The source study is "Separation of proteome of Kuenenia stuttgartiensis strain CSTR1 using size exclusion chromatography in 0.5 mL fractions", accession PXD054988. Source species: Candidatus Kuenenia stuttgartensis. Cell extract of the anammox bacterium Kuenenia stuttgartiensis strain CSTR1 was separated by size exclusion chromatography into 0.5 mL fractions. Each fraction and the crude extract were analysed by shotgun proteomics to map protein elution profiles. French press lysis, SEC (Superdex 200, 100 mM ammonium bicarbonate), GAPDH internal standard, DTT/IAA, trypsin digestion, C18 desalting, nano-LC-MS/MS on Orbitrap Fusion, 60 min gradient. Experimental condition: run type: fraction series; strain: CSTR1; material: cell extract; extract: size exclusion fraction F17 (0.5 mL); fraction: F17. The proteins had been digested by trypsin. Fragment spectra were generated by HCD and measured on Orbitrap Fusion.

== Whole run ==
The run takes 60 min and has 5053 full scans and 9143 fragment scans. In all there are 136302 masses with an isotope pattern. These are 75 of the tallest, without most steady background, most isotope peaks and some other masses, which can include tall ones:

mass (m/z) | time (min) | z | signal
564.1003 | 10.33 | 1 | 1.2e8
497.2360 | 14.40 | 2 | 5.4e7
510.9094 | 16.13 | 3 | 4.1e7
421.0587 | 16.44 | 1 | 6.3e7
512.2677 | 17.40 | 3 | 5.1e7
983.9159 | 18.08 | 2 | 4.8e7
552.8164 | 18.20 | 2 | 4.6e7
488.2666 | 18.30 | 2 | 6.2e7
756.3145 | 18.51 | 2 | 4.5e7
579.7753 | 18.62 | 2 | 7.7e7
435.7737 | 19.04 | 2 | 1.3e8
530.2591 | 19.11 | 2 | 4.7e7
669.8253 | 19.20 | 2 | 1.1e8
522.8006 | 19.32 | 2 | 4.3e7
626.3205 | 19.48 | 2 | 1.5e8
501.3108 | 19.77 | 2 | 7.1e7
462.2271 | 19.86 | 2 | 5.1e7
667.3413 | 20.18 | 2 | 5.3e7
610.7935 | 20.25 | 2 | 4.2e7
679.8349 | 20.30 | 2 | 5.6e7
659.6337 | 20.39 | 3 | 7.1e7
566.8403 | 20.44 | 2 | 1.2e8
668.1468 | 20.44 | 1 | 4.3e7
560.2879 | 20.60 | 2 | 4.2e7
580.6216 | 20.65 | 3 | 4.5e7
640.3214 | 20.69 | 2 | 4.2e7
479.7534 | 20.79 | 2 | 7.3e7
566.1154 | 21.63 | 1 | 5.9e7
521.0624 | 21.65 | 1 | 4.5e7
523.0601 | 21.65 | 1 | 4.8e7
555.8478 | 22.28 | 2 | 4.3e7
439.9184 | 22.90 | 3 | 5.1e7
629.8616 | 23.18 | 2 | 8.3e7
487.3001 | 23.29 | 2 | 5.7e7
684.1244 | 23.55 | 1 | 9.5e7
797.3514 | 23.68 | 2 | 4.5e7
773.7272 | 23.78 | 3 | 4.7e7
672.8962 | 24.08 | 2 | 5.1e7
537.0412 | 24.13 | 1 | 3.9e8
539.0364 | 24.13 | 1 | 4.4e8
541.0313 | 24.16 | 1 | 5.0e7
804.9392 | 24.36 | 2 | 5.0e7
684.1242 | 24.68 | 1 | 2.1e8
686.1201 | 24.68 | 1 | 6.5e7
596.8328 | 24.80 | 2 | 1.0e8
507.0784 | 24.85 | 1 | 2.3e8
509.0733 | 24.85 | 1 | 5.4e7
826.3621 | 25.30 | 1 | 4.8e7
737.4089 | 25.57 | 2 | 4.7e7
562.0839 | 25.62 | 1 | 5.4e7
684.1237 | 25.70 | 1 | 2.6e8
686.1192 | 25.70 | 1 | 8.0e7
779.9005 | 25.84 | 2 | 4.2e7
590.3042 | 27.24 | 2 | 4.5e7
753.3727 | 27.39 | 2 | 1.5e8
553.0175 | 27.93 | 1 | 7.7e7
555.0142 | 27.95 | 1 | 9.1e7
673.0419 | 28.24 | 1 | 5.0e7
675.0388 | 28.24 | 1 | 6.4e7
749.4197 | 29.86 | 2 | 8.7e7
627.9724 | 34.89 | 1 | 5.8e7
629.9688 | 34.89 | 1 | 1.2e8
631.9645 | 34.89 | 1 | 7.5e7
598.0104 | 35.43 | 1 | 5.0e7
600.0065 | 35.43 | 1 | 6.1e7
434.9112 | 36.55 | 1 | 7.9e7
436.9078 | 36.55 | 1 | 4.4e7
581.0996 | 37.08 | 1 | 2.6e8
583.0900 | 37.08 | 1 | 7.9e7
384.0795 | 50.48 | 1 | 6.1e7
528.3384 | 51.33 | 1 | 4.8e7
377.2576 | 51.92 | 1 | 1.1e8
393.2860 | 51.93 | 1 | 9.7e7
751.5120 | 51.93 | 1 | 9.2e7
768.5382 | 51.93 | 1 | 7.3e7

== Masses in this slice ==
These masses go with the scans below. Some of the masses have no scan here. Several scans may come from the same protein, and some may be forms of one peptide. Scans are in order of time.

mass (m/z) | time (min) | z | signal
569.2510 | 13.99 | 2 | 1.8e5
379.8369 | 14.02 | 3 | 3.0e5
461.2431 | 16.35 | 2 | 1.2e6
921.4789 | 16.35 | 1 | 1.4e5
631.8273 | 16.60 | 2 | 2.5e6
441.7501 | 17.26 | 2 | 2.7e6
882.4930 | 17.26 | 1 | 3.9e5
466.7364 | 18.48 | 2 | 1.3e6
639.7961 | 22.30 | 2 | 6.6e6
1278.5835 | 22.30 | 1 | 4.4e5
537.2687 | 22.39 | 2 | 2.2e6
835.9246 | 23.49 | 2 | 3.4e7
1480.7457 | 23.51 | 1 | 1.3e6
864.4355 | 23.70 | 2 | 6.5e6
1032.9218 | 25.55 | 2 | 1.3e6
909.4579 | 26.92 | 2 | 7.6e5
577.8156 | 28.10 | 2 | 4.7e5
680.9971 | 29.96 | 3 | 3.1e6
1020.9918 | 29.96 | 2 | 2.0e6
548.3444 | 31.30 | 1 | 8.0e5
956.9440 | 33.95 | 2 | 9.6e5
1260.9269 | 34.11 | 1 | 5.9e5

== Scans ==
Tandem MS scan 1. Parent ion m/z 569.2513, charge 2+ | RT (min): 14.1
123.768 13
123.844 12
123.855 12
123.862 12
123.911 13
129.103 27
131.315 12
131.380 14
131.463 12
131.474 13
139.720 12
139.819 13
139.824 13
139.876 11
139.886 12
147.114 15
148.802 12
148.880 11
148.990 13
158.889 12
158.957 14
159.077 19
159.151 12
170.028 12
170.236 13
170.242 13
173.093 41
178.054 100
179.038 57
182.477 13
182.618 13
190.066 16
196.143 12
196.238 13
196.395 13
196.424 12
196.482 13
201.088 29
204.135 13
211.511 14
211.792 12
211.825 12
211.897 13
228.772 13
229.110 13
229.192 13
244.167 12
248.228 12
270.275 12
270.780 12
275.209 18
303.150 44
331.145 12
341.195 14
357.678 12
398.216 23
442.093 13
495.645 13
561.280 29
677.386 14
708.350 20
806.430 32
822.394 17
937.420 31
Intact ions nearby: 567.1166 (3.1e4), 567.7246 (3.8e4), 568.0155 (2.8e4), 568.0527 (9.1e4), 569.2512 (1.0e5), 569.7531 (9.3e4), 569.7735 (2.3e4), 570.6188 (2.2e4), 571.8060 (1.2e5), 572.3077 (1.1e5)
Plausible peptides:
1. AEDNFYGHGK (confident)
Fragment annotation:
123.768 13 n/a
123.844 12 n/a
123.855 12 n/a
123.862 12 n/a
123.911 13 n/a
129.103 27 y1-H2O
131.315 12 n/a
131.380 14 n/a
131.463 12 n/a
131.474 13 n/a
139.720 12 n/a
139.819 13 n/a
139.824 13 n/a
139.876 11 n/a
139.886 12 n/a
147.114 15 y1
148.802 12 n/a
148.880 11 n/a
148.990 13 n/a
158.889 12 n/a
158.957 14 n/a
159.077 19 n/a
159.151 12 n/a
170.028 12 n/a
170.236 13 n/a
170.242 13 n/a
173.093 41 a2
178.054 100 n/a
179.038 57 n/a
182.477 13 n/a
182.618 13 n/a
190.066 16 n/a
196.143 12 n/a
196.238 13 n/a
196.395 13 n/a
196.424 12 n/a
196.482 13 n/a
201.088 29 b2
204.135 13 y2
211.511 14 n/a
211.792 12 n/a
211.825 12 n/a
211.897 13 n/a
228.772 13 n/a
229.110 13 n/a
229.192 13 n/a
244.167 12 n/a
248.228 12 n/a
270.275 12 n/a
270.780 12 n/a
275.209 18 n/a
303.150 44 n/a
331.145 12 n/a
341.195 14 y3
357.678 12 n/a
398.216 23 y4
442.093 13 n/a
495.645 13 n/a
561.280 29 y5
677.386 14 n/a
708.350 20 y6
806.430 32 n/a
822.394 17 y7
937.420 31 y8

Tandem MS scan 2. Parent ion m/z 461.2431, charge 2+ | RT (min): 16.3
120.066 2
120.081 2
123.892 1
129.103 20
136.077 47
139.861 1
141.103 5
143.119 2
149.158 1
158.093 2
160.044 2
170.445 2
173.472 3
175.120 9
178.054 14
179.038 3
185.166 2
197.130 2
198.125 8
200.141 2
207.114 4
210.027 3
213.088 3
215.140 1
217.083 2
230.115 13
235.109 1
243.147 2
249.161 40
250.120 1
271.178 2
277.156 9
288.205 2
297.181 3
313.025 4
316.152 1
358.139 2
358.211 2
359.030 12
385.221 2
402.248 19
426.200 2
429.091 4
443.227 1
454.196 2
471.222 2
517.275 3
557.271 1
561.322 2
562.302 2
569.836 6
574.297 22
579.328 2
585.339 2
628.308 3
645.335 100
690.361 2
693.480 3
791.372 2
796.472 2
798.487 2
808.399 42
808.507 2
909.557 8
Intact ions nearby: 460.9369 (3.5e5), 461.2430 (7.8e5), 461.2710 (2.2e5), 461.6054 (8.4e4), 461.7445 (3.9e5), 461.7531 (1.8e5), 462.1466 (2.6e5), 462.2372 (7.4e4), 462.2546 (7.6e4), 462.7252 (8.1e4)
Plausible peptides:
1. IYAGDNLR (confident)
Fragment annotation:
120.066 2 n/a
120.081 2 n/a
123.892 1 n/a
129.103 20 n/a
136.077 47 imm. Y
139.861 1 n/a
141.103 5 n/a
143.119 2 n/a
149.158 1 n/a
158.093 2 y1-NH3
160.044 2 n/a
170.445 2 n/a
173.472 3 n/a
175.120 9 y1
178.054 14 n/a
179.038 3 n/a
185.166 2 n/a
197.130 2 n/a
198.125 8 n/a
200.141 2 n/a
207.114 4 int(YA-CO)
210.027 3 n/a
213.088 3 n/a
215.140 1 n/a
217.083 2 n/a
230.115 13 n/a
235.109 1 int(YA)
243.147 2 n/a
249.161 40 a2
250.120 1 n/a
271.178 2 y2-NH3
277.156 9 b2
288.205 2 y2
297.181 3 n/a
313.025 4 n/a
316.152 1 n/a
358.139 2 int(AGDN)
358.211 2 n/a
359.030 12 n/a
385.221 2 y3-NH3
402.248 19 y3
426.200 2 n/a
429.091 4 n/a
443.227 1 n/a
454.196 2 n/a
471.222 2 n/a
517.275 3 y4
557.271 1 y5-NH3
561.322 2 n/a
562.302 2 n/a
569.836 6 n/a
574.297 22 y5
579.328 2 n/a
585.339 2 n/a
628.308 3 y6-NH3
645.335 100 y6
690.361 2 n/a
693.480 3 n/a
791.372 2 y7-NH3
796.472 2 n/a
798.487 2 n/a
808.399 42 y7
808.507 2 n/a
909.557 8 n/a

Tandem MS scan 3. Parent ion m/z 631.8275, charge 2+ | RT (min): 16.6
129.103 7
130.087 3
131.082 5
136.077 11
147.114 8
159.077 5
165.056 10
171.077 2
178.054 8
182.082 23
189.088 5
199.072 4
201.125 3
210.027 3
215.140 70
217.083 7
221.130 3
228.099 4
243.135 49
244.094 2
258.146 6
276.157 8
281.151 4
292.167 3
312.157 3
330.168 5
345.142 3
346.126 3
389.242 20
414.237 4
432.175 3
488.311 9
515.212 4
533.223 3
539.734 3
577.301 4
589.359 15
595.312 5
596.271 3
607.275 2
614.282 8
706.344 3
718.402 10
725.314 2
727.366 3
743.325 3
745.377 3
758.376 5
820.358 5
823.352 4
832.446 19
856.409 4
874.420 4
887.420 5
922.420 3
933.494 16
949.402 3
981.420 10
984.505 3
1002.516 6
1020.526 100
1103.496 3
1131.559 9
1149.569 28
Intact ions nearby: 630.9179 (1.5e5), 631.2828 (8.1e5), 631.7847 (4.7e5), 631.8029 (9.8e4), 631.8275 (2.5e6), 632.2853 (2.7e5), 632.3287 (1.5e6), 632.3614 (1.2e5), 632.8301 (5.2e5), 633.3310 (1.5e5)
Plausible peptides:
1. IESTNETVLEK (confident)
Fragment annotation:
129.103 7 y1-H2O
130.087 3 y1-NH3
131.082 5 n/a
136.077 11 n/a
147.114 8 y1
159.077 5 n/a
165.056 10 n/a
171.077 2 int(ST-H2O)
178.054 8 n/a
182.082 23 n/a
189.088 5 int(ST)
199.072 4 int(ES-H2O)
201.125 3 int(TV)
210.027 3 n/a
215.140 70 a2
217.083 7 int(ES)
221.130 3 n/a
228.099 4 n/a
243.135 49 b2
244.094 2 int(NE)
258.146 6 y2-H2O
276.157 8 y2
281.151 4 n/a
292.167 3 n/a
312.157 3 b3-H2O
330.168 5 b3
345.142 3 int(TNE)
346.126 3 n/a
389.242 20 y3
414.237 4 n/a
432.175 3 int(ESTN)
488.311 9 y4
515.212 4 n/a
533.223 3 n/a
539.734 3 n/a
577.301 4 n/a
589.359 15 y5
595.312 5 n/a
596.271 3 n/a
607.275 2 n/a
614.282 8 n/a
706.344 3 n/a
718.402 10 y6
725.314 2 n/a
727.366 3 n/a
743.325 3 n/a
745.377 3 n/a
758.376 5 n/a
820.358 5 n/a
823.352 4 n/a
832.446 19 y7
856.409 4 b8-H2O
874.420 4 b8
887.420 5 n/a
922.420 3 n/a
933.494 16 y8
949.402 3 n/a
981.420 10 n/a
984.505 3 n/a
1002.516 6 y9-H2O
1020.526 100 y9
1103.496 3 n/a
1131.559 9 y10-H2O
1149.569 28 y10

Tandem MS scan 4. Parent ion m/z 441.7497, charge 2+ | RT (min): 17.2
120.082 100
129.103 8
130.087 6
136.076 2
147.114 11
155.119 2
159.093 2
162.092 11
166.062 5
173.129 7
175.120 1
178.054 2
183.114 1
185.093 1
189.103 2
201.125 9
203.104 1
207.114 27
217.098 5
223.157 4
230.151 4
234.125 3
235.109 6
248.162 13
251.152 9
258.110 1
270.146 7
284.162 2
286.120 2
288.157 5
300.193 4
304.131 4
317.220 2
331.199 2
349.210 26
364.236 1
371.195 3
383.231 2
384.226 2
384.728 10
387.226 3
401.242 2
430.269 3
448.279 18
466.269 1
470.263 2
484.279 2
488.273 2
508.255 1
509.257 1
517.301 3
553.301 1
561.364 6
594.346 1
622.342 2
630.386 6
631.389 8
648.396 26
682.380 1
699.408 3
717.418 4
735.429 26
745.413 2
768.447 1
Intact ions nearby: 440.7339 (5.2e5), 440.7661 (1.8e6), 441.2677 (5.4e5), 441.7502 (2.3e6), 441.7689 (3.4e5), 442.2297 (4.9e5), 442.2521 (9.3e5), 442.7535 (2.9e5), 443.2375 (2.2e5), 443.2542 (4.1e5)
Plausible peptides:
1. FSSIVTTK (confident)
Fragment annotation:
120.082 100 imm. F
129.103 8 y1-H2O
130.087 6 y1-NH3
136.076 2 n/a
147.114 11 y1
155.119 2 n/a
159.093 2 n/a
162.092 11 n/a
166.062 5 n/a
173.129 7 int(SI-CO)
175.120 1 n/a
178.054 2 n/a
183.114 1 int(SI-H2O)
185.093 1 int(TT-H2O)
189.103 2 n/a
201.125 9 int(SI)
203.104 1 int(TT)
207.114 27 a2
217.098 5 b2-H2O
223.157 4 n/a
230.151 4 y2-H2O
234.125 3 n/a
235.109 6 b2
248.162 13 y2
251.152 9 n/a
258.110 1 n/a
270.146 7 int(SSI-H2O)
284.162 2 n/a
286.120 2 n/a
288.157 5 int(SSI)
300.193 4 int(SIV)
304.131 4 b3-H2O
317.220 2 n/a
331.199 2 y3-H2O
349.210 26 y3
364.236 1 n/a
371.195 3 n/a
383.231 2 n/a
384.226 2 n/a
384.728 10 n/a
387.226 3 int(SSIV)
401.242 2 int(SIVT)
430.269 3 y4-H2O
448.279 18 y4
466.269 1 n/a
470.263 2 n/a
484.279 2 n/a
488.273 2 n/a
508.255 1 n/a
509.257 1 n/a
517.301 3 n/a
553.301 1 n/a
561.364 6 y5
594.346 1 n/a
622.342 2 n/a
630.386 6 y6-H2O
631.389 8 n/a
648.396 26 y6
682.380 1 n/a
699.408 3 n/a
717.418 4 y7-H2O
735.429 26 y7
745.413 2 n/a
768.447 1 n/a

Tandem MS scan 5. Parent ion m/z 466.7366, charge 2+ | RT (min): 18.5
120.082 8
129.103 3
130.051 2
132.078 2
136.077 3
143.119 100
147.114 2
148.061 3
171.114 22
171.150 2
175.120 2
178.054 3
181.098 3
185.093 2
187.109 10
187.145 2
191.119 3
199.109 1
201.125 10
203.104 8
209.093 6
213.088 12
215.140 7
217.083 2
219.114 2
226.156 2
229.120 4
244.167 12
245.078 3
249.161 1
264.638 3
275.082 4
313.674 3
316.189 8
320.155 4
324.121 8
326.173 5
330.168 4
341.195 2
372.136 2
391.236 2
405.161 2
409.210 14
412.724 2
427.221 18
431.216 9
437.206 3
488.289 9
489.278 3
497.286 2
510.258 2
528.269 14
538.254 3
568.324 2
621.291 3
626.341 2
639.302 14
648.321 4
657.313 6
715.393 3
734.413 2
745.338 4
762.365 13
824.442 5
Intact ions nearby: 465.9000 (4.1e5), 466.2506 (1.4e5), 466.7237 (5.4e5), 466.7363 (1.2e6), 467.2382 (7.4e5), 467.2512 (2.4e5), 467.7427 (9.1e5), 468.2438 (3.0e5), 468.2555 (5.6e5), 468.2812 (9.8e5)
Plausible peptides:
1. GINC[+57.0215]PFPK (confident)
Fragment annotation:
120.082 8 imm. F
129.103 3 y1-H2O
130.051 2 n/a
132.078 2 n/a
136.077 3 n/a
143.119 100 a2
147.114 2 y1
148.061 3 n/a
171.114 22 b2
171.150 2 n/a
175.120 2 n/a
178.054 3 n/a
181.098 3 n/a
185.093 2 n/a
187.109 10 n/a
187.145 2 n/a
191.119 3 n/a
199.109 1 n/a
201.125 10 n/a
203.104 8 n/a
209.093 6 n/a
213.088 12 n/a
215.140 7 n/a
217.083 2 n/a
219.114 2 n/a
226.156 2 y2-H2O
229.120 4 n/a
244.167 12 y2
245.078 3 n/a
249.161 1 n/a
264.638 3 n/a
275.082 4 int(NC[+57.0215])
313.674 3 n/a
316.189 8 n/a
320.155 4 n/a
324.121 8 n/a
326.173 5 n/a
330.168 4 n/a
341.195 2 n/a
372.136 2 int(NC[+57.0215]P)
391.236 2 y3
405.161 2 int(C[+57.0215]PF)
409.210 14 n/a
412.724 2 n/a
427.221 18 n/a
431.216 9 n/a
437.206 3 n/a
488.289 9 y4
489.278 3 n/a
497.286 2 n/a
510.258 2 n/a
528.269 14 n/a
538.254 3 n/a
568.324 2 n/a
621.291 3 n/a
626.341 2 n/a
639.302 14 n/a
648.321 4 y5
657.313 6 n/a
715.393 3 n/a
734.413 2 n/a
745.338 4 y6-NH3
762.365 13 y6
824.442 5 n/a

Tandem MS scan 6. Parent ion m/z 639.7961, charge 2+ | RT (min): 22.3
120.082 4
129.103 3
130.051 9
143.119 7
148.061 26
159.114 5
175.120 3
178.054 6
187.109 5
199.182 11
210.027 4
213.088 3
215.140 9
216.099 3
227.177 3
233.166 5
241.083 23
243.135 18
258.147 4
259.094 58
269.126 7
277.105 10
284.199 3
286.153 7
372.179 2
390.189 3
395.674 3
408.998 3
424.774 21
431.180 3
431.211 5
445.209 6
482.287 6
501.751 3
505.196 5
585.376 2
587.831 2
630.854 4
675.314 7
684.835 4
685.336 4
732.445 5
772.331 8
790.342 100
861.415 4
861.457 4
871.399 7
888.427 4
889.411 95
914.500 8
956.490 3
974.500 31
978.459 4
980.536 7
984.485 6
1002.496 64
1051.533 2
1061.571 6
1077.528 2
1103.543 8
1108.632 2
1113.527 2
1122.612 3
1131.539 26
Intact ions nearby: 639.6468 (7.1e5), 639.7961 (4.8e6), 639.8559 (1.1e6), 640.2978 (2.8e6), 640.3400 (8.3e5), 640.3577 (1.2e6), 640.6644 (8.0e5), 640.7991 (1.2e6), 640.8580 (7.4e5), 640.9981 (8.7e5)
Plausible peptides:
1. ERPYEDVLEE (confident)
Fragment annotation:
120.082 4 n/a
129.103 3 n/a
130.051 9 y1-H2O
143.119 7 n/a
148.061 26 y1
159.114 5 n/a
175.120 3 n/a
178.054 6 n/a
187.109 5 n/a
199.182 11 n/a
210.027 4 n/a
213.088 3 n/a
215.140 9 int(LE-CO)
216.099 3 n/a
227.177 3 n/a
233.166 5 n/a
241.083 23 n/a
243.135 18 int(LE)
258.147 4 n/a
259.094 58 y2-H2O
269.126 7 b2-NH3
277.105 10 y2
284.199 3 n/a
286.153 7 b2
372.179 2 y3-H2O
390.189 3 y3
395.674 3 b6²⁺
408.998 3 n/a
424.774 21 n/a
431.180 3 n/a
431.211 5 n/a
445.209 6 b7²⁺
482.287 6 n/a
501.751 3 b8²⁺
505.196 5 int(PYED)
585.376 2 n/a
587.831 2 n/a
630.854 4 n/a
675.314 7 b5
684.835 4 n/a
685.336 4 n/a
732.445 5 n/a
772.331 8 b6-H2O
790.342 100 b6
861.415 4 a7
861.457 4 n/a
871.399 7 b7-H2O
888.427 4 n/a
889.411 95 b7
914.500 8 n/a
956.490 3 n/a
974.500 31 a8
978.459 4 n/a
980.536 7 n/a
984.485 6 b8-H2O
1002.496 64 b8
1051.533 2 n/a
1061.571 6 n/a
1077.528 2 n/a
1103.543 8 a9
1108.632 2 n/a
1113.527 2 b9-H2O
1122.612 3 n/a
1131.539 26 b9

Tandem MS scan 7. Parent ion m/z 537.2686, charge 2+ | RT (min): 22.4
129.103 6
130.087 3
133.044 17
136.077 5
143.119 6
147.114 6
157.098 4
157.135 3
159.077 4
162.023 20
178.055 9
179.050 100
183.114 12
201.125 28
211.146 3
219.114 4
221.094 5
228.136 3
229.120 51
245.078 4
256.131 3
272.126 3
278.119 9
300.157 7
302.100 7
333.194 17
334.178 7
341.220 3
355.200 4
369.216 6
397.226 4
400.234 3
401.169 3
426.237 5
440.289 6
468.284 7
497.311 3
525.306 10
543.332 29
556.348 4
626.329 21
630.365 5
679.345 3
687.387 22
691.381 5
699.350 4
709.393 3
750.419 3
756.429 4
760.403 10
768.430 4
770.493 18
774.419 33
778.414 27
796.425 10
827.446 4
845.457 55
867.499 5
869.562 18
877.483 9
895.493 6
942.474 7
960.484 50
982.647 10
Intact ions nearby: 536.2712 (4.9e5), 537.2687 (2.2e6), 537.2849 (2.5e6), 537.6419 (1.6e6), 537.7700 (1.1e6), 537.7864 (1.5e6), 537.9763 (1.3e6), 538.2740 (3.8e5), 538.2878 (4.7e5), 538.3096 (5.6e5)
Plausible peptides:
1. VPTGLGPSSVC[+57.0215] (fairly confident)
2. VTPGLGPSSVC[+57.0215] (doubtful)
Two adjacent residues could be the other way round.
Fragment annotation under the best match:
129.103 6 n/a
130.087 3 n/a
133.044 17 imm. C(cam)
136.077 5 n/a
143.119 6 n/a
147.114 6 n/a
157.098 4 n/a
157.135 3 n/a
159.077 4 n/a
162.023 20 n/a
178.055 9 n/a
179.050 100 y1
183.114 12 n/a
201.125 28 n/a
211.146 3 n/a
219.114 4 n/a
221.094 5 n/a
228.136 3 int(GLG)
229.120 51 n/a
245.078 4 n/a
256.131 3 int(PTG)
272.126 3 int(PSS)
278.119 9 y2
300.157 7 n/a
302.100 7 n/a
333.194 17 n/a
334.178 7 n/a
341.220 3 n/a
355.200 4 b4
369.216 6 int(PTGL)
397.226 4 n/a
400.234 3 n/a
401.169 3 n/a
426.237 5 int(PTGLG)
440.289 6 a5
468.284 7 b5
497.311 3 a6
525.306 10 b6
543.332 29 n/a
556.348 4 n/a
626.329 21 n/a
630.365 5 n/a
679.345 3 n/a
687.387 22 n/a
691.381 5 b8-H2O
699.350 4 n/a
709.393 3 b8
750.419 3 n/a
756.429 4 n/a
760.403 10 n/a
768.430 4 a9
770.493 18 n/a
774.419 33 n/a
778.414 27 b9-H2O
796.425 10 b9
827.446 4 n/a
845.457 55 n/a
867.499 5 a10
869.562 18 n/a
877.483 9 b10-H2O
895.493 6 b10
942.474 7 n/a
960.484 50 n/a
982.647 10 n/a

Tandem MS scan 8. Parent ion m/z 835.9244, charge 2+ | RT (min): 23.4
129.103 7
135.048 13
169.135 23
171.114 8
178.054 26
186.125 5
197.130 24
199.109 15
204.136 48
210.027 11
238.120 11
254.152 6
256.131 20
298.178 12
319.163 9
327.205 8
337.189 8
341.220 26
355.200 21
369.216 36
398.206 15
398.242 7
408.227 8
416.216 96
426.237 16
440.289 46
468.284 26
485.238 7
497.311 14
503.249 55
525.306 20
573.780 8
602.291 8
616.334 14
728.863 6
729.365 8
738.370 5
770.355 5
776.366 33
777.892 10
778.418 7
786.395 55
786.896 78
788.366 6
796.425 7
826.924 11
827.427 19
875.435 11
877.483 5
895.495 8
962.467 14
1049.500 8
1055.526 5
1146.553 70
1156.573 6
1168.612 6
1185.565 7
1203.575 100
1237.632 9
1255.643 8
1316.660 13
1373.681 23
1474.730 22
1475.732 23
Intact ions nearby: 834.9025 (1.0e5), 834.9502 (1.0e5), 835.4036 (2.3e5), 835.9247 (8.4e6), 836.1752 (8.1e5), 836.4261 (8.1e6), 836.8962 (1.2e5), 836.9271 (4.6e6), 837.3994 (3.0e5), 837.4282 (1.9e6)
Against scan 7, the neutral mass is about 597.31 Da heavier. Recurring here: that scan's b4, b5, b6, b9 and b10. Shifted by that mass: that scan's y1 to 776.366 (y7 here), y2 to 875.435 (y8 here).
Plausible peptides:
1. VPTGLGPSSVC[+57.0215]LSPDGK (confident)
Fragment annotation:
129.103 7 y1-H2O
135.048 13 n/a
169.135 23 a2
171.114 8 int(GL)
178.054 26 n/a
186.125 5 y2-H2O
197.130 24 b2
199.109 15 int(PT)
204.136 48 y2
210.027 11 n/a
238.120 11 int(PTG-H2O)
254.152 6 n/a
256.131 20 int(PTG)
298.178 12 b3
319.163 9 y3
327.205 8 a4
337.189 8 b4-H2O
341.220 26 n/a
355.200 21 b4
369.216 36 int(PTGL)
398.206 15 y4-H2O
398.242 7 n/a
408.227 8 n/a
416.216 96 y4
426.237 16 int(PTGLG)
440.289 46 a5
468.284 26 b5
485.238 7 y5-H2O
497.311 14 a6
503.249 55 y5
525.306 20 b6
573.780 8 y11²⁺
602.291 8 y12²⁺
616.334 14 y6
728.863 6 y15-H2O²⁺
729.365 8 y15-H2O²⁺ M+1
738.370 5 n/a
770.355 5 n/a
776.366 33 y7
777.892 10 n/a
778.418 7 b9-H2O
786.395 55 y16²⁺
786.896 78 y16²⁺ M+1
788.366 6 n/a
796.425 7 b9
826.924 11 parent-H2O²⁺
827.427 19 parent-H2O²⁺ M+1
875.435 11 y8
877.483 5 b10-H2O
895.495 8 b10
962.467 14 y9
1049.500 8 y10
1055.526 5 b11
1146.553 70 y11
1156.573 6 n/a
1168.612 6 b12
1185.565 7 y12-H2O
1203.575 100 y12
1237.632 9 b13-H2O
1255.643 8 b13
1316.660 13 y13
1373.681 23 y14
1474.730 22 y15
1475.732 23 y15 M+1

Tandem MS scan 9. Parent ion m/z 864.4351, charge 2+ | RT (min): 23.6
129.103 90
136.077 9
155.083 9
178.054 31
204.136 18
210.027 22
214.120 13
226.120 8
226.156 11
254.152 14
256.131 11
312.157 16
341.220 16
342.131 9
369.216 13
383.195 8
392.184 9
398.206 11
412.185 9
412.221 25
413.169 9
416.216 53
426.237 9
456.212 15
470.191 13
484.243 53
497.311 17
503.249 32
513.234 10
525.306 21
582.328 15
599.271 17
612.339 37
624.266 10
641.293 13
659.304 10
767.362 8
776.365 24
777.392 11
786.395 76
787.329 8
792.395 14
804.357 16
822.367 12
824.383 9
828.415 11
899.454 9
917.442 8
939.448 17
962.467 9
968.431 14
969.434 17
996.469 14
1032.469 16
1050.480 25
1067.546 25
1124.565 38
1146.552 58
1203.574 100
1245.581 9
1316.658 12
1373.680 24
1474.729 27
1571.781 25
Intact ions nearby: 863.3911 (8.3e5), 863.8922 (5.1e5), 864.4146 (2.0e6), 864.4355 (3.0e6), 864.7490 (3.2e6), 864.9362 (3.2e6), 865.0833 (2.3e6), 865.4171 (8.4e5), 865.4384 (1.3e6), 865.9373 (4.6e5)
Relative to scan 8, this peptide measures about 57.02 Da heavier. Shared peaks include scan 8's y7, y9, y11, y12, y13, y14, y15 and y16²⁺. Moved by the same mass: that scan's b2 to 254.152, b4 to 412.221, b5 to 525.306, b6 to 582.328.
Plausible peptides:
1. [+57.0215]-VPTGLGPSSVC[+57.0215]LSPDGK (fairly confident)
Fragment annotation:
129.103 90 a1
136.077 9 n/a
155.083 9 int(GP)
178.054 31 n/a
204.136 18 y2
210.027 22 n/a
214.120 13 n/a
226.120 8 n/a
226.156 11 a2
254.152 14 b2
256.131 11 int(PTG)
312.157 16 n/a
341.220 16 n/a
342.131 9 n/a
369.216 13 int(PTGL)
383.195 8 n/a
392.184 9 n/a
398.206 11 y4-H2O
412.185 9 n/a
412.221 25 b4
413.169 9 n/a
416.216 53 y4
426.237 9 int(PTGLG)
456.212 15 n/a
470.191 13 n/a
484.243 53 n/a
497.311 17 a5
503.249 32 y5
513.234 10 n/a
525.306 21 b5
582.328 15 b6
599.271 17 n/a
612.339 37 n/a
624.266 10 n/a
641.293 13 n/a
659.304 10 n/a
767.362 8 n/a
776.365 24 y7
777.392 11 y16-H2O²⁺
786.395 76 y16²⁺
787.329 8 n/a
792.395 14 n/a
804.357 16 n/a
822.367 12 n/a
824.383 9 n/a
828.415 11 n/a
899.454 9 n/a
917.442 8 n/a
939.448 17 n/a
962.467 9 y9
968.431 14 n/a
969.434 17 n/a
996.469 14 n/a
1032.469 16 y10-NH3
1050.480 25 n/a
1067.546 25 n/a
1124.565 38 n/a
1146.552 58 y11
1203.574 100 y12
1245.581 9 n/a
1316.658 12 y13
1373.680 24 y14
1474.729 27 y15
1571.781 25 y16

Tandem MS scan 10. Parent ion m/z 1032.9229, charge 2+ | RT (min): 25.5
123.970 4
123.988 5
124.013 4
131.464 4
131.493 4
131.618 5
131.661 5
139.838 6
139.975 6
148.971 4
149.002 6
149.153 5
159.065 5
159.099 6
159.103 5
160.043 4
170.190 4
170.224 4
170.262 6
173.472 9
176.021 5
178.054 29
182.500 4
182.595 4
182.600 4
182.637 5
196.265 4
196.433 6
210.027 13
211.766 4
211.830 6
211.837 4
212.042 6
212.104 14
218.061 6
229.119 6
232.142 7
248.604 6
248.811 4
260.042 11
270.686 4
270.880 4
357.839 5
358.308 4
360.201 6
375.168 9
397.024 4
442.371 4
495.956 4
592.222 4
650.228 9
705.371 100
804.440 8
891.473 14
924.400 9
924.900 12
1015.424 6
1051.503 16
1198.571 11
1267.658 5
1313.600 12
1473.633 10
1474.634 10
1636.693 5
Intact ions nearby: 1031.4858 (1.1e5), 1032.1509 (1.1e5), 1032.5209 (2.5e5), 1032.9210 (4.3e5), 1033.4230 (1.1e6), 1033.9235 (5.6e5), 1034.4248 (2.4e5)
Plausible peptides:
1. GC[+57.0215]PNYC[+57.0215]DFC[+57.0215]SVPTFQGR (confident)
Fragment annotation:
123.970 4 n/a
123.988 5 n/a
124.013 4 n/a
131.464 4 n/a
131.493 4 n/a
131.618 5 n/a
131.661 5 n/a
139.838 6 n/a
139.975 6 n/a
148.971 4 n/a
149.002 6 n/a
149.153 5 n/a
159.065 5 n/a
159.099 6 n/a
159.103 5 n/a
160.043 4 n/a
170.190 4 n/a
170.224 4 n/a
170.262 6 n/a
173.472 9 n/a
176.021 5 n/a
178.054 29 n/a
182.500 4 n/a
182.595 4 n/a
182.600 4 n/a
182.637 5 n/a
196.265 4 n/a
196.433 6 n/a
210.027 13 n/a
211.766 4 n/a
211.830 6 n/a
211.837 4 n/a
212.042 6 n/a
212.104 14 n/a
218.061 6 b2
229.119 6 n/a
232.142 7 y2
248.604 6 n/a
248.811 4 n/a
260.042 11 n/a
270.686 4 n/a
270.880 4 n/a
357.839 5 n/a
358.308 4 n/a
360.201 6 y3
375.168 9 int(PNY)
397.024 4 n/a
442.371 4 n/a
495.956 4 n/a
592.222 4 b5
650.228 9 int(PNYC[+57.0215]D)
705.371 100 y6
804.440 8 y7
891.473 14 y8
924.400 9 y15²⁺
924.900 12 y15²⁺ M+1
1015.424 6 n/a
1051.503 16 y9
1198.571 11 y10
1267.658 5 n/a
1313.600 12 y11
1473.633 10 y12
1474.634 10 y12 M+1
1636.693 5 y13

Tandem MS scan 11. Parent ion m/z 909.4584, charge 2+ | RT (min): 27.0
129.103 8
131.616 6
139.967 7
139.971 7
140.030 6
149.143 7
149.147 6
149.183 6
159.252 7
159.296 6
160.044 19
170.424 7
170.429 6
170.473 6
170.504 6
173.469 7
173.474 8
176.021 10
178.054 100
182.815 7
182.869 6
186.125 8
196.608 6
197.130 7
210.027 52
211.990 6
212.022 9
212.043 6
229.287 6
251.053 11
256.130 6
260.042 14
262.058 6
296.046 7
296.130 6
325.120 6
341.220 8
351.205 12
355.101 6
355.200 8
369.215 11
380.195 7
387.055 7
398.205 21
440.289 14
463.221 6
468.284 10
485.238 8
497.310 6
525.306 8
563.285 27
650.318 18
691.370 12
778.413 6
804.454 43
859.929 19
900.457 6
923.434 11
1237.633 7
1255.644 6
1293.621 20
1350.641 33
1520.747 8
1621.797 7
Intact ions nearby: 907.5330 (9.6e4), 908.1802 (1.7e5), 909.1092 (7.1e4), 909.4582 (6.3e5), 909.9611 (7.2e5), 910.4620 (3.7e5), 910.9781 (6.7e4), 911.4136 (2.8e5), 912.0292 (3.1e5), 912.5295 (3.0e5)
Against scan 8, the neutral mass is about 147.07 Da heavier. The peaks in common include scan 8's b2, b4, b5, b6 and b13. Shifted by that mass: that scan's y2 to 351.205 (y3 here), y4 to 563.285 (y5 here), y5 to 650.318 (y6 here), y7 to 923.434 (y8 here), y11 to 1293.621 (y12 here).
Plausible peptides:
1. VPTGLGPSSVC[+57.0215]LSPDGKF (confident)
Fragment annotation:
129.103 8 n/a
131.616 6 n/a
139.967 7 n/a
139.971 7 n/a
140.030 6 n/a
149.143 7 n/a
149.147 6 n/a
149.183 6 n/a
159.252 7 n/a
159.296 6 n/a
160.044 19 n/a
170.424 7 n/a
170.429 6 n/a
170.473 6 n/a
170.504 6 n/a
173.469 7 n/a
173.474 8 n/a
176.021 10 n/a
178.054 100 n/a
182.815 7 n/a
182.869 6 n/a
186.125 8 n/a
196.608 6 n/a
197.130 7 b2
210.027 52 n/a
211.990 6 n/a
212.022 9 n/a
212.043 6 n/a
229.287 6 n/a
251.053 11 n/a
256.130 6 int(PTG)
260.042 14 n/a
262.058 6 n/a
296.046 7 n/a
296.130 6 n/a
325.120 6 n/a
341.220 8 n/a
351.205 12 y3
355.101 6 n/a
355.200 8 b4
369.215 11 int(PTGL)
380.195 7 n/a
387.055 7 n/a
398.205 21 int(PDGK)
440.289 14 a5
463.221 6 n/a
468.284 10 b5
485.238 8 n/a
497.310 6 a6
525.306 8 b6
563.285 27 y5
650.318 18 y6
691.370 12 n/a
778.413 6 b9-H2O
804.454 43 n/a
859.929 19 y17²⁺
900.457 6 parent-H2O²⁺
923.434 11 y8
1237.633 7 b13-H2O
1255.644 6 b13
1293.621 20 y12
1350.641 33 y13
1520.747 8 y15
1621.797 7 y16

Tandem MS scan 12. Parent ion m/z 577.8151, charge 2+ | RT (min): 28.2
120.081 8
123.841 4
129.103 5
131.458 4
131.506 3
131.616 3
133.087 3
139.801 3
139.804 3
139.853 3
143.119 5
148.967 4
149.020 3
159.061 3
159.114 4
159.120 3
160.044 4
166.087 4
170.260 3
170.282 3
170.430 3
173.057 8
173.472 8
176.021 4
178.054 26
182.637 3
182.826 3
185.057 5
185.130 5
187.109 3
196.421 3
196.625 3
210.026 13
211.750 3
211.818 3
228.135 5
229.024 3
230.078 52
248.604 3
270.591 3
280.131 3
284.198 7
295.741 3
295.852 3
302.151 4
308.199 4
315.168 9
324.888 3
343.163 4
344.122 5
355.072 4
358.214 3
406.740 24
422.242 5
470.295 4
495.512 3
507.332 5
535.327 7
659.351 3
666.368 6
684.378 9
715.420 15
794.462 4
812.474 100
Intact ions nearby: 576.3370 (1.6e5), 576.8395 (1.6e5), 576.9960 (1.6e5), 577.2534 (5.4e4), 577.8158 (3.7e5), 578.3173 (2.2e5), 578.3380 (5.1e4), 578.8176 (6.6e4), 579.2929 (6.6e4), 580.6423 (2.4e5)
Plausible peptides:
1. DGGLPPLNLMK (tentative)
Fragment annotation:
120.081 8 n/a
123.841 4 n/a
129.103 5 y1-H2O
131.458 4 n/a
131.506 3 n/a
131.616 3 n/a
133.087 3 n/a
139.801 3 n/a
139.804 3 n/a
139.853 3 n/a
143.119 5 n/a
148.967 4 n/a
149.020 3 n/a
159.061 3 n/a
159.114 4 n/a
159.120 3 n/a
160.044 4 n/a
166.087 4 n/a
170.260 3 n/a
170.282 3 n/a
170.430 3 n/a
173.057 8 b2
173.472 8 n/a
176.021 4 n/a
178.054 26 n/a
182.637 3 n/a
182.826 3 n/a
185.057 5 n/a
185.130 5 n/a
187.109 3 n/a
196.421 3 n/a
196.625 3 n/a
210.026 13 n/a
211.750 3 n/a
211.818 3 n/a
228.135 5 int(LN)
229.024 3 n/a
230.078 52 b3
248.604 3 n/a
270.591 3 n/a
280.131 3 n/a
284.198 7 n/a
295.741 3 n/a
295.852 3 n/a
302.151 4 n/a
308.199 4 int(LPP)
315.168 9 a4
324.888 3 n/a
343.163 4 b4
344.122 5 n/a
355.072 4 n/a
358.214 3 y6²⁺
406.740 24 y7²⁺
422.242 5 int(PPLN)
470.295 4 n/a
495.512 3 n/a
507.332 5 n/a
535.327 7 int(PPLNL)
659.351 3 n/a
666.368 6 int(PPLNLM)
684.378 9 n/a
715.420 15 y6
794.462 4 n/a
812.474 100 y7

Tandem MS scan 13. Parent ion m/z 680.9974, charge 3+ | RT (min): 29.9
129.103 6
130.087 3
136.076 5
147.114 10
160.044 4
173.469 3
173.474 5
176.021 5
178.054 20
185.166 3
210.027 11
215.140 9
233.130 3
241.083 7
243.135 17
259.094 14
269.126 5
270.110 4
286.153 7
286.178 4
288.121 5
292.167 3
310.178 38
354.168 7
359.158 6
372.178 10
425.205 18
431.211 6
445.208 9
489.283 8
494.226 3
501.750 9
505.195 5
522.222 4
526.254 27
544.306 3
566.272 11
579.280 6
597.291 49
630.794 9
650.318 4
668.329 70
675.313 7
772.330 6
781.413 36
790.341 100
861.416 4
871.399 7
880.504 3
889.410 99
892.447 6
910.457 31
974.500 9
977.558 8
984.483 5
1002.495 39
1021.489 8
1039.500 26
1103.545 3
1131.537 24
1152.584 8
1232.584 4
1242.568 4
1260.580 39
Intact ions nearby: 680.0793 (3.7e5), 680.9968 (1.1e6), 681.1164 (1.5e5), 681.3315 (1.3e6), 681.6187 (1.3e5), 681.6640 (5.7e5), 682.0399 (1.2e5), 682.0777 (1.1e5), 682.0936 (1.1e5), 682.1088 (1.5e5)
Compared with scan 6, the neutral mass is about 762.39 Da heavier. Shared peaks include that scan's b2, b5, b6, b7, b7²⁺, b8, b8²⁺ and b9. Shifted by that mass: that scan's y1 to 910.457 (y8 here), y2 to 1039.500 (y9 here), y3 to 1152.584 (y10 here).
Plausible peptides:
1. ERPYEDVLEELAATDYK (confident)
Fragment annotation:
129.103 6 y1-H2O
130.087 3 y1-NH3
136.076 5 imm. Y
147.114 10 y1
160.044 4 n/a
173.469 3 n/a
173.474 5 n/a
176.021 5 n/a
178.054 20 n/a
185.166 3 n/a
210.027 11 n/a
215.140 9 int(LE-CO)
233.130 3 n/a
241.083 7 int(EE-H2O)
243.135 17 int(LE)
259.094 14 int(EE)
269.126 5 b2-NH3
270.110 4 int(ATD-H2O)
286.153 7 b2
286.178 4 n/a
288.121 5 int(ATD)
292.167 3 y2-H2O
310.178 38 y2
354.168 7 int(LEE-H2O)
359.158 6 int(AATD)
372.178 10 int(LEE)
425.205 18 y3
431.211 6 n/a
445.208 9 b7²⁺
489.283 8 n/a
494.226 3 n/a
501.750 9 b8²⁺
505.195 5 int(PYED)
522.222 4 n/a
526.254 27 y4
544.306 3 n/a
566.272 11 b9²⁺
579.280 6 y5-H2O
597.291 49 y5
630.794 9 b10²⁺
650.318 4 y6-H2O
668.329 70 y6
675.313 7 b5
772.330 6 b6-H2O
781.413 36 y7
790.341 100 b6
861.416 4 a7
871.399 7 b7-H2O
880.504 3 n/a
889.410 99 b7
892.447 6 y8-H2O
910.457 31 y8
974.500 9 a8
977.558 8 n/a
984.483 5 b8-H2O
1002.495 39 b8
1021.489 8 y9-H2O
1039.500 26 y9
1103.545 3 a9
1131.537 24 b9
1152.584 8 y10
1232.584 4 a10
1242.568 4 b10-H2O
1260.580 39 b10

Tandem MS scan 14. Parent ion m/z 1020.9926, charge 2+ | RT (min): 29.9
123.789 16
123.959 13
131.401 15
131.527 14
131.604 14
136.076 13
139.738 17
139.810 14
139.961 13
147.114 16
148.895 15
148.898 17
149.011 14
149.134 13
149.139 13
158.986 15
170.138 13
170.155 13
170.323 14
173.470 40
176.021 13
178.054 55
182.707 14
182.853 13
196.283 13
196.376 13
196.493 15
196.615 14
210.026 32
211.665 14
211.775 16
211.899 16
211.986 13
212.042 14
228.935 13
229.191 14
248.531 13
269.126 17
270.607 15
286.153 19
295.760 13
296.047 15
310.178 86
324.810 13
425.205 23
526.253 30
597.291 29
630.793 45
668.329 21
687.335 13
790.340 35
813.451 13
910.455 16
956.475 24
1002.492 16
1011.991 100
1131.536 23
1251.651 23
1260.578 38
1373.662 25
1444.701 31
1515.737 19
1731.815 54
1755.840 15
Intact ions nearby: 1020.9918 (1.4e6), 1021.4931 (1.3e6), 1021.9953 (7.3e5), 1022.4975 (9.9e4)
The same neutral mass as scan 13, in a different charge state and at about the same time. Shared peaks include that scan's b10²⁺, y1, y2, y3, y4, y5, y6 and y8.
Plausible peptides:
1. ERPYEDVLEELAATDYK (confident)
Fragment annotation:
123.789 16 n/a
123.959 13 n/a
131.401 15 n/a
131.527 14 n/a
131.604 14 n/a
136.076 13 imm. Y
139.738 17 n/a
139.810 14 n/a
139.961 13 n/a
147.114 16 y1
148.895 15 n/a
148.898 17 n/a
149.011 14 n/a
149.134 13 n/a
149.139 13 n/a
158.986 15 n/a
170.138 13 n/a
170.155 13 n/a
170.323 14 n/a
173.470 40 n/a
176.021 13 n/a
178.054 55 n/a
182.707 14 n/a
182.853 13 n/a
196.283 13 n/a
196.376 13 n/a
196.493 15 n/a
196.615 14 n/a
210.026 32 n/a
211.665 14 n/a
211.775 16 n/a
211.899 16 n/a
211.986 13 n/a
212.042 14 n/a
228.935 13 n/a
229.191 14 n/a
248.531 13 n/a
269.126 17 b2-NH3
270.607 15 n/a
286.153 19 b2
295.760 13 n/a
296.047 15 n/a
310.178 86 y2
324.810 13 n/a
425.205 23 y3
526.253 30 y4
597.291 29 y5
630.793 45 b10²⁺
668.329 21 y6
687.335 13 b11²⁺
790.340 35 b6
813.451 13 n/a
910.455 16 y8
956.475 24 y16²⁺
1002.492 16 b8
1011.991 100 parent-H2O²⁺
1131.536 23 b9
1251.651 23 y11
1260.578 38 b10
1373.662 25 b11
1444.701 31 b12
1515.737 19 b13
1731.815 54 b15
1755.840 15 y15

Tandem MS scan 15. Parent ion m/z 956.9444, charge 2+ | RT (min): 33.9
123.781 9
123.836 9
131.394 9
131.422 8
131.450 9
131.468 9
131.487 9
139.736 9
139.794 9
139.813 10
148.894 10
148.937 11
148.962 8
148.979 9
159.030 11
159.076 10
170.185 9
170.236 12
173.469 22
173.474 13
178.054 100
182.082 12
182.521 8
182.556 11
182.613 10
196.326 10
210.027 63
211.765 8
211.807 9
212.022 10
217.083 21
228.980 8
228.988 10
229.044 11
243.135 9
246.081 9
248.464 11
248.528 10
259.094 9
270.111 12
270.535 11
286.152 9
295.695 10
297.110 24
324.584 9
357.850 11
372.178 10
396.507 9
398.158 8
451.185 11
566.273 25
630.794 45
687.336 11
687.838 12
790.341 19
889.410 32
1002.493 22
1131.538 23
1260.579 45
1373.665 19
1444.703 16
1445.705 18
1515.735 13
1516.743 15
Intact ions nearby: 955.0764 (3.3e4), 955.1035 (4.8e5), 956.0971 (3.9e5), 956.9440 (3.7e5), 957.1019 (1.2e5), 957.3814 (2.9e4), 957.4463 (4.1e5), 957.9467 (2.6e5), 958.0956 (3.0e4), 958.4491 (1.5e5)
Against scan 13, the neutral mass is about 128.10 Da lighter. Shared peaks include that scan's b2, b6, b7, b8, b9, b9²⁺, b10 and b10²⁺. Moved by the same mass: that scan's y2 to 182.082 (y1 here), y3 to 297.110 (y2 here), y4 to 398.158 (y3 here).
Plausible peptides:
1. ERPYEDVLEELAATDY (confident)
Fragment annotation:
123.781 9 n/a
123.836 9 n/a
131.394 9 n/a
131.422 8 n/a
131.450 9 n/a
131.468 9 n/a
131.487 9 n/a
139.736 9 n/a
139.794 9 n/a
139.813 10 n/a
148.894 10 n/a
148.937 11 n/a
148.962 8 n/a
148.979 9 n/a
159.030 11 n/a
159.076 10 n/a
170.185 9 n/a
170.236 12 n/a
173.469 22 n/a
173.474 13 n/a
178.054 100 n/a
182.082 12 y1
182.521 8 n/a
182.556 11 n/a
182.613 10 n/a
196.326 10 n/a
210.027 63 n/a
211.765 8 n/a
211.807 9 n/a
212.022 10 n/a
217.083 21 n/a
228.980 8 n/a
228.988 10 n/a
229.044 11 n/a
243.135 9 n/a
246.081 9 n/a
248.464 11 n/a
248.528 10 n/a
259.094 9 n/a
270.111 12 n/a
270.535 11 n/a
286.152 9 b2
295.695 10 n/a
297.110 24 y2
324.584 9 n/a
357.850 11 n/a
372.178 10 int(LEE)
396.507 9 n/a
398.158 8 y3
451.185 11 y4-H2O
566.273 25 b9²⁺
630.794 45 b10²⁺
687.336 11 b11²⁺
687.838 12 b11²⁺ M+1
790.341 19 b6
889.410 32 b7
1002.493 22 b8
1131.538 23 b9
1260.579 45 b10
1373.665 19 b11
1444.703 16 b12
1445.705 18 b12 M+1
1515.735 13 b13
1516.743 15 b13 M+1

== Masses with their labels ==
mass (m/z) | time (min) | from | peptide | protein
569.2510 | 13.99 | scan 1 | AEDNFYGHGK | Putative bacteriochlorophyllide d C-12(1)-methyltransferase (Q1Q2X1)
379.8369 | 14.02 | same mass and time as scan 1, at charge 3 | AEDNFYGHGK | Putative bacteriochlorophyllide d C-12(1)-methyltransferase (Q1Q2X1)
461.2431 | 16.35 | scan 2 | IYAGDNLR | Putative bacteriochlorophyllide d C-12(1)-methyltransferase (Q1Q2X1)
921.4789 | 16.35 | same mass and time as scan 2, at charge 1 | IYAGDNLR | Putative bacteriochlorophyllide d C-12(1)-methyltransferase (Q1Q2X1)
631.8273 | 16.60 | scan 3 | IESTNETVLEK | Putative bacteriochlorophyllide d C-12(1)-methyltransferase (Q1Q2X1)
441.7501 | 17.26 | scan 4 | FSSIVTTK | Putative bacteriochlorophyllide d C-12(1)-methyltransferase (Q1Q2X1)
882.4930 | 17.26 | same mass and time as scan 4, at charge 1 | FSSIVTTK | Putative bacteriochlorophyllide d C-12(1)-methyltransferase (Q1Q2X1)
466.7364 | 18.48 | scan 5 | GINC[+57.0215]PFPK | Putative bacteriochlorophyllide d C-12(1)-methyltransferase (Q1Q2X1)
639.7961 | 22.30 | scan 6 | ERPYEDVLEE | Putative bacteriochlorophyllide d C-12(1)-methyltransferase (Q1Q2X1)
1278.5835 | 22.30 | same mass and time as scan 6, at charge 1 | ERPYEDVLEE | Putative bacteriochlorophyllide d C-12(1)-methyltransferase (Q1Q2X1)
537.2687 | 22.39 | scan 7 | VPTGLGPSSVC[+57.0215] | kuste2859
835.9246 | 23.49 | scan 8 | VPTGLGPSSVC[+57.0215]LSPDGK | kuste2859
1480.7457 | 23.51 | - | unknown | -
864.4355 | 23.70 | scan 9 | [+57.0215]-VPTGLGPSSVC[+57.0215]LSPDGK | kuste2859
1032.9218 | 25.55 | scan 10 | GC[+57.0215]PNYC[+57.0215]DFC[+57.0215]SVPTFQGR | Putative bacteriochlorophyllide d C-12(1)-methyltransferase (Q1Q2X1)
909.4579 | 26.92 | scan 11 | VPTGLGPSSVC[+57.0215]LSPDGKF | kuste2859
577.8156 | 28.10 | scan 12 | DGGLPPLNLMK (uncertain) | Putative bacteriochlorophyllide d C-12(1)-methyltransferase (Q1Q2X1), if the peptide is right
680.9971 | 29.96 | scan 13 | ERPYEDVLEELAATDYK | Putative bacteriochlorophyllide d C-12(1)-methyltransferase (Q1Q2X1)
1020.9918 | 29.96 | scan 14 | ERPYEDVLEELAATDYK | Putative bacteriochlorophyllide d C-12(1)-methyltransferase (Q1Q2X1)
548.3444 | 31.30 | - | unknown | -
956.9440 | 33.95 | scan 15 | ERPYEDVLEELAATDY | Putative bacteriochlorophyllide d C-12(1)-methyltransferase (Q1Q2X1)
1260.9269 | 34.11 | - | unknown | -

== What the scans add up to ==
- Scans 1, 2, 3, 4, 5, 6, 10, 13, 14 and 15: 9 peptides of Putative bacteriochlorophyllide d C-12(1)-methyltransferase (KsCSTR_20980, Q1Q2X1, Kuenenia stuttgartiensis). These scans cover residues 168-192, 196-212, 217-226, 278-288, 350-357 and 410-417 of its 486 residues. Scan 12 may belong here too.
- Scans 7, 8, 9 and 11: 3 peptides of Hydrazine synthase subunit beta (kuste2859, Q1Q0T4, Kuenenia stuttgartiensis). These scans cover residues 350-367 of its 386 residues.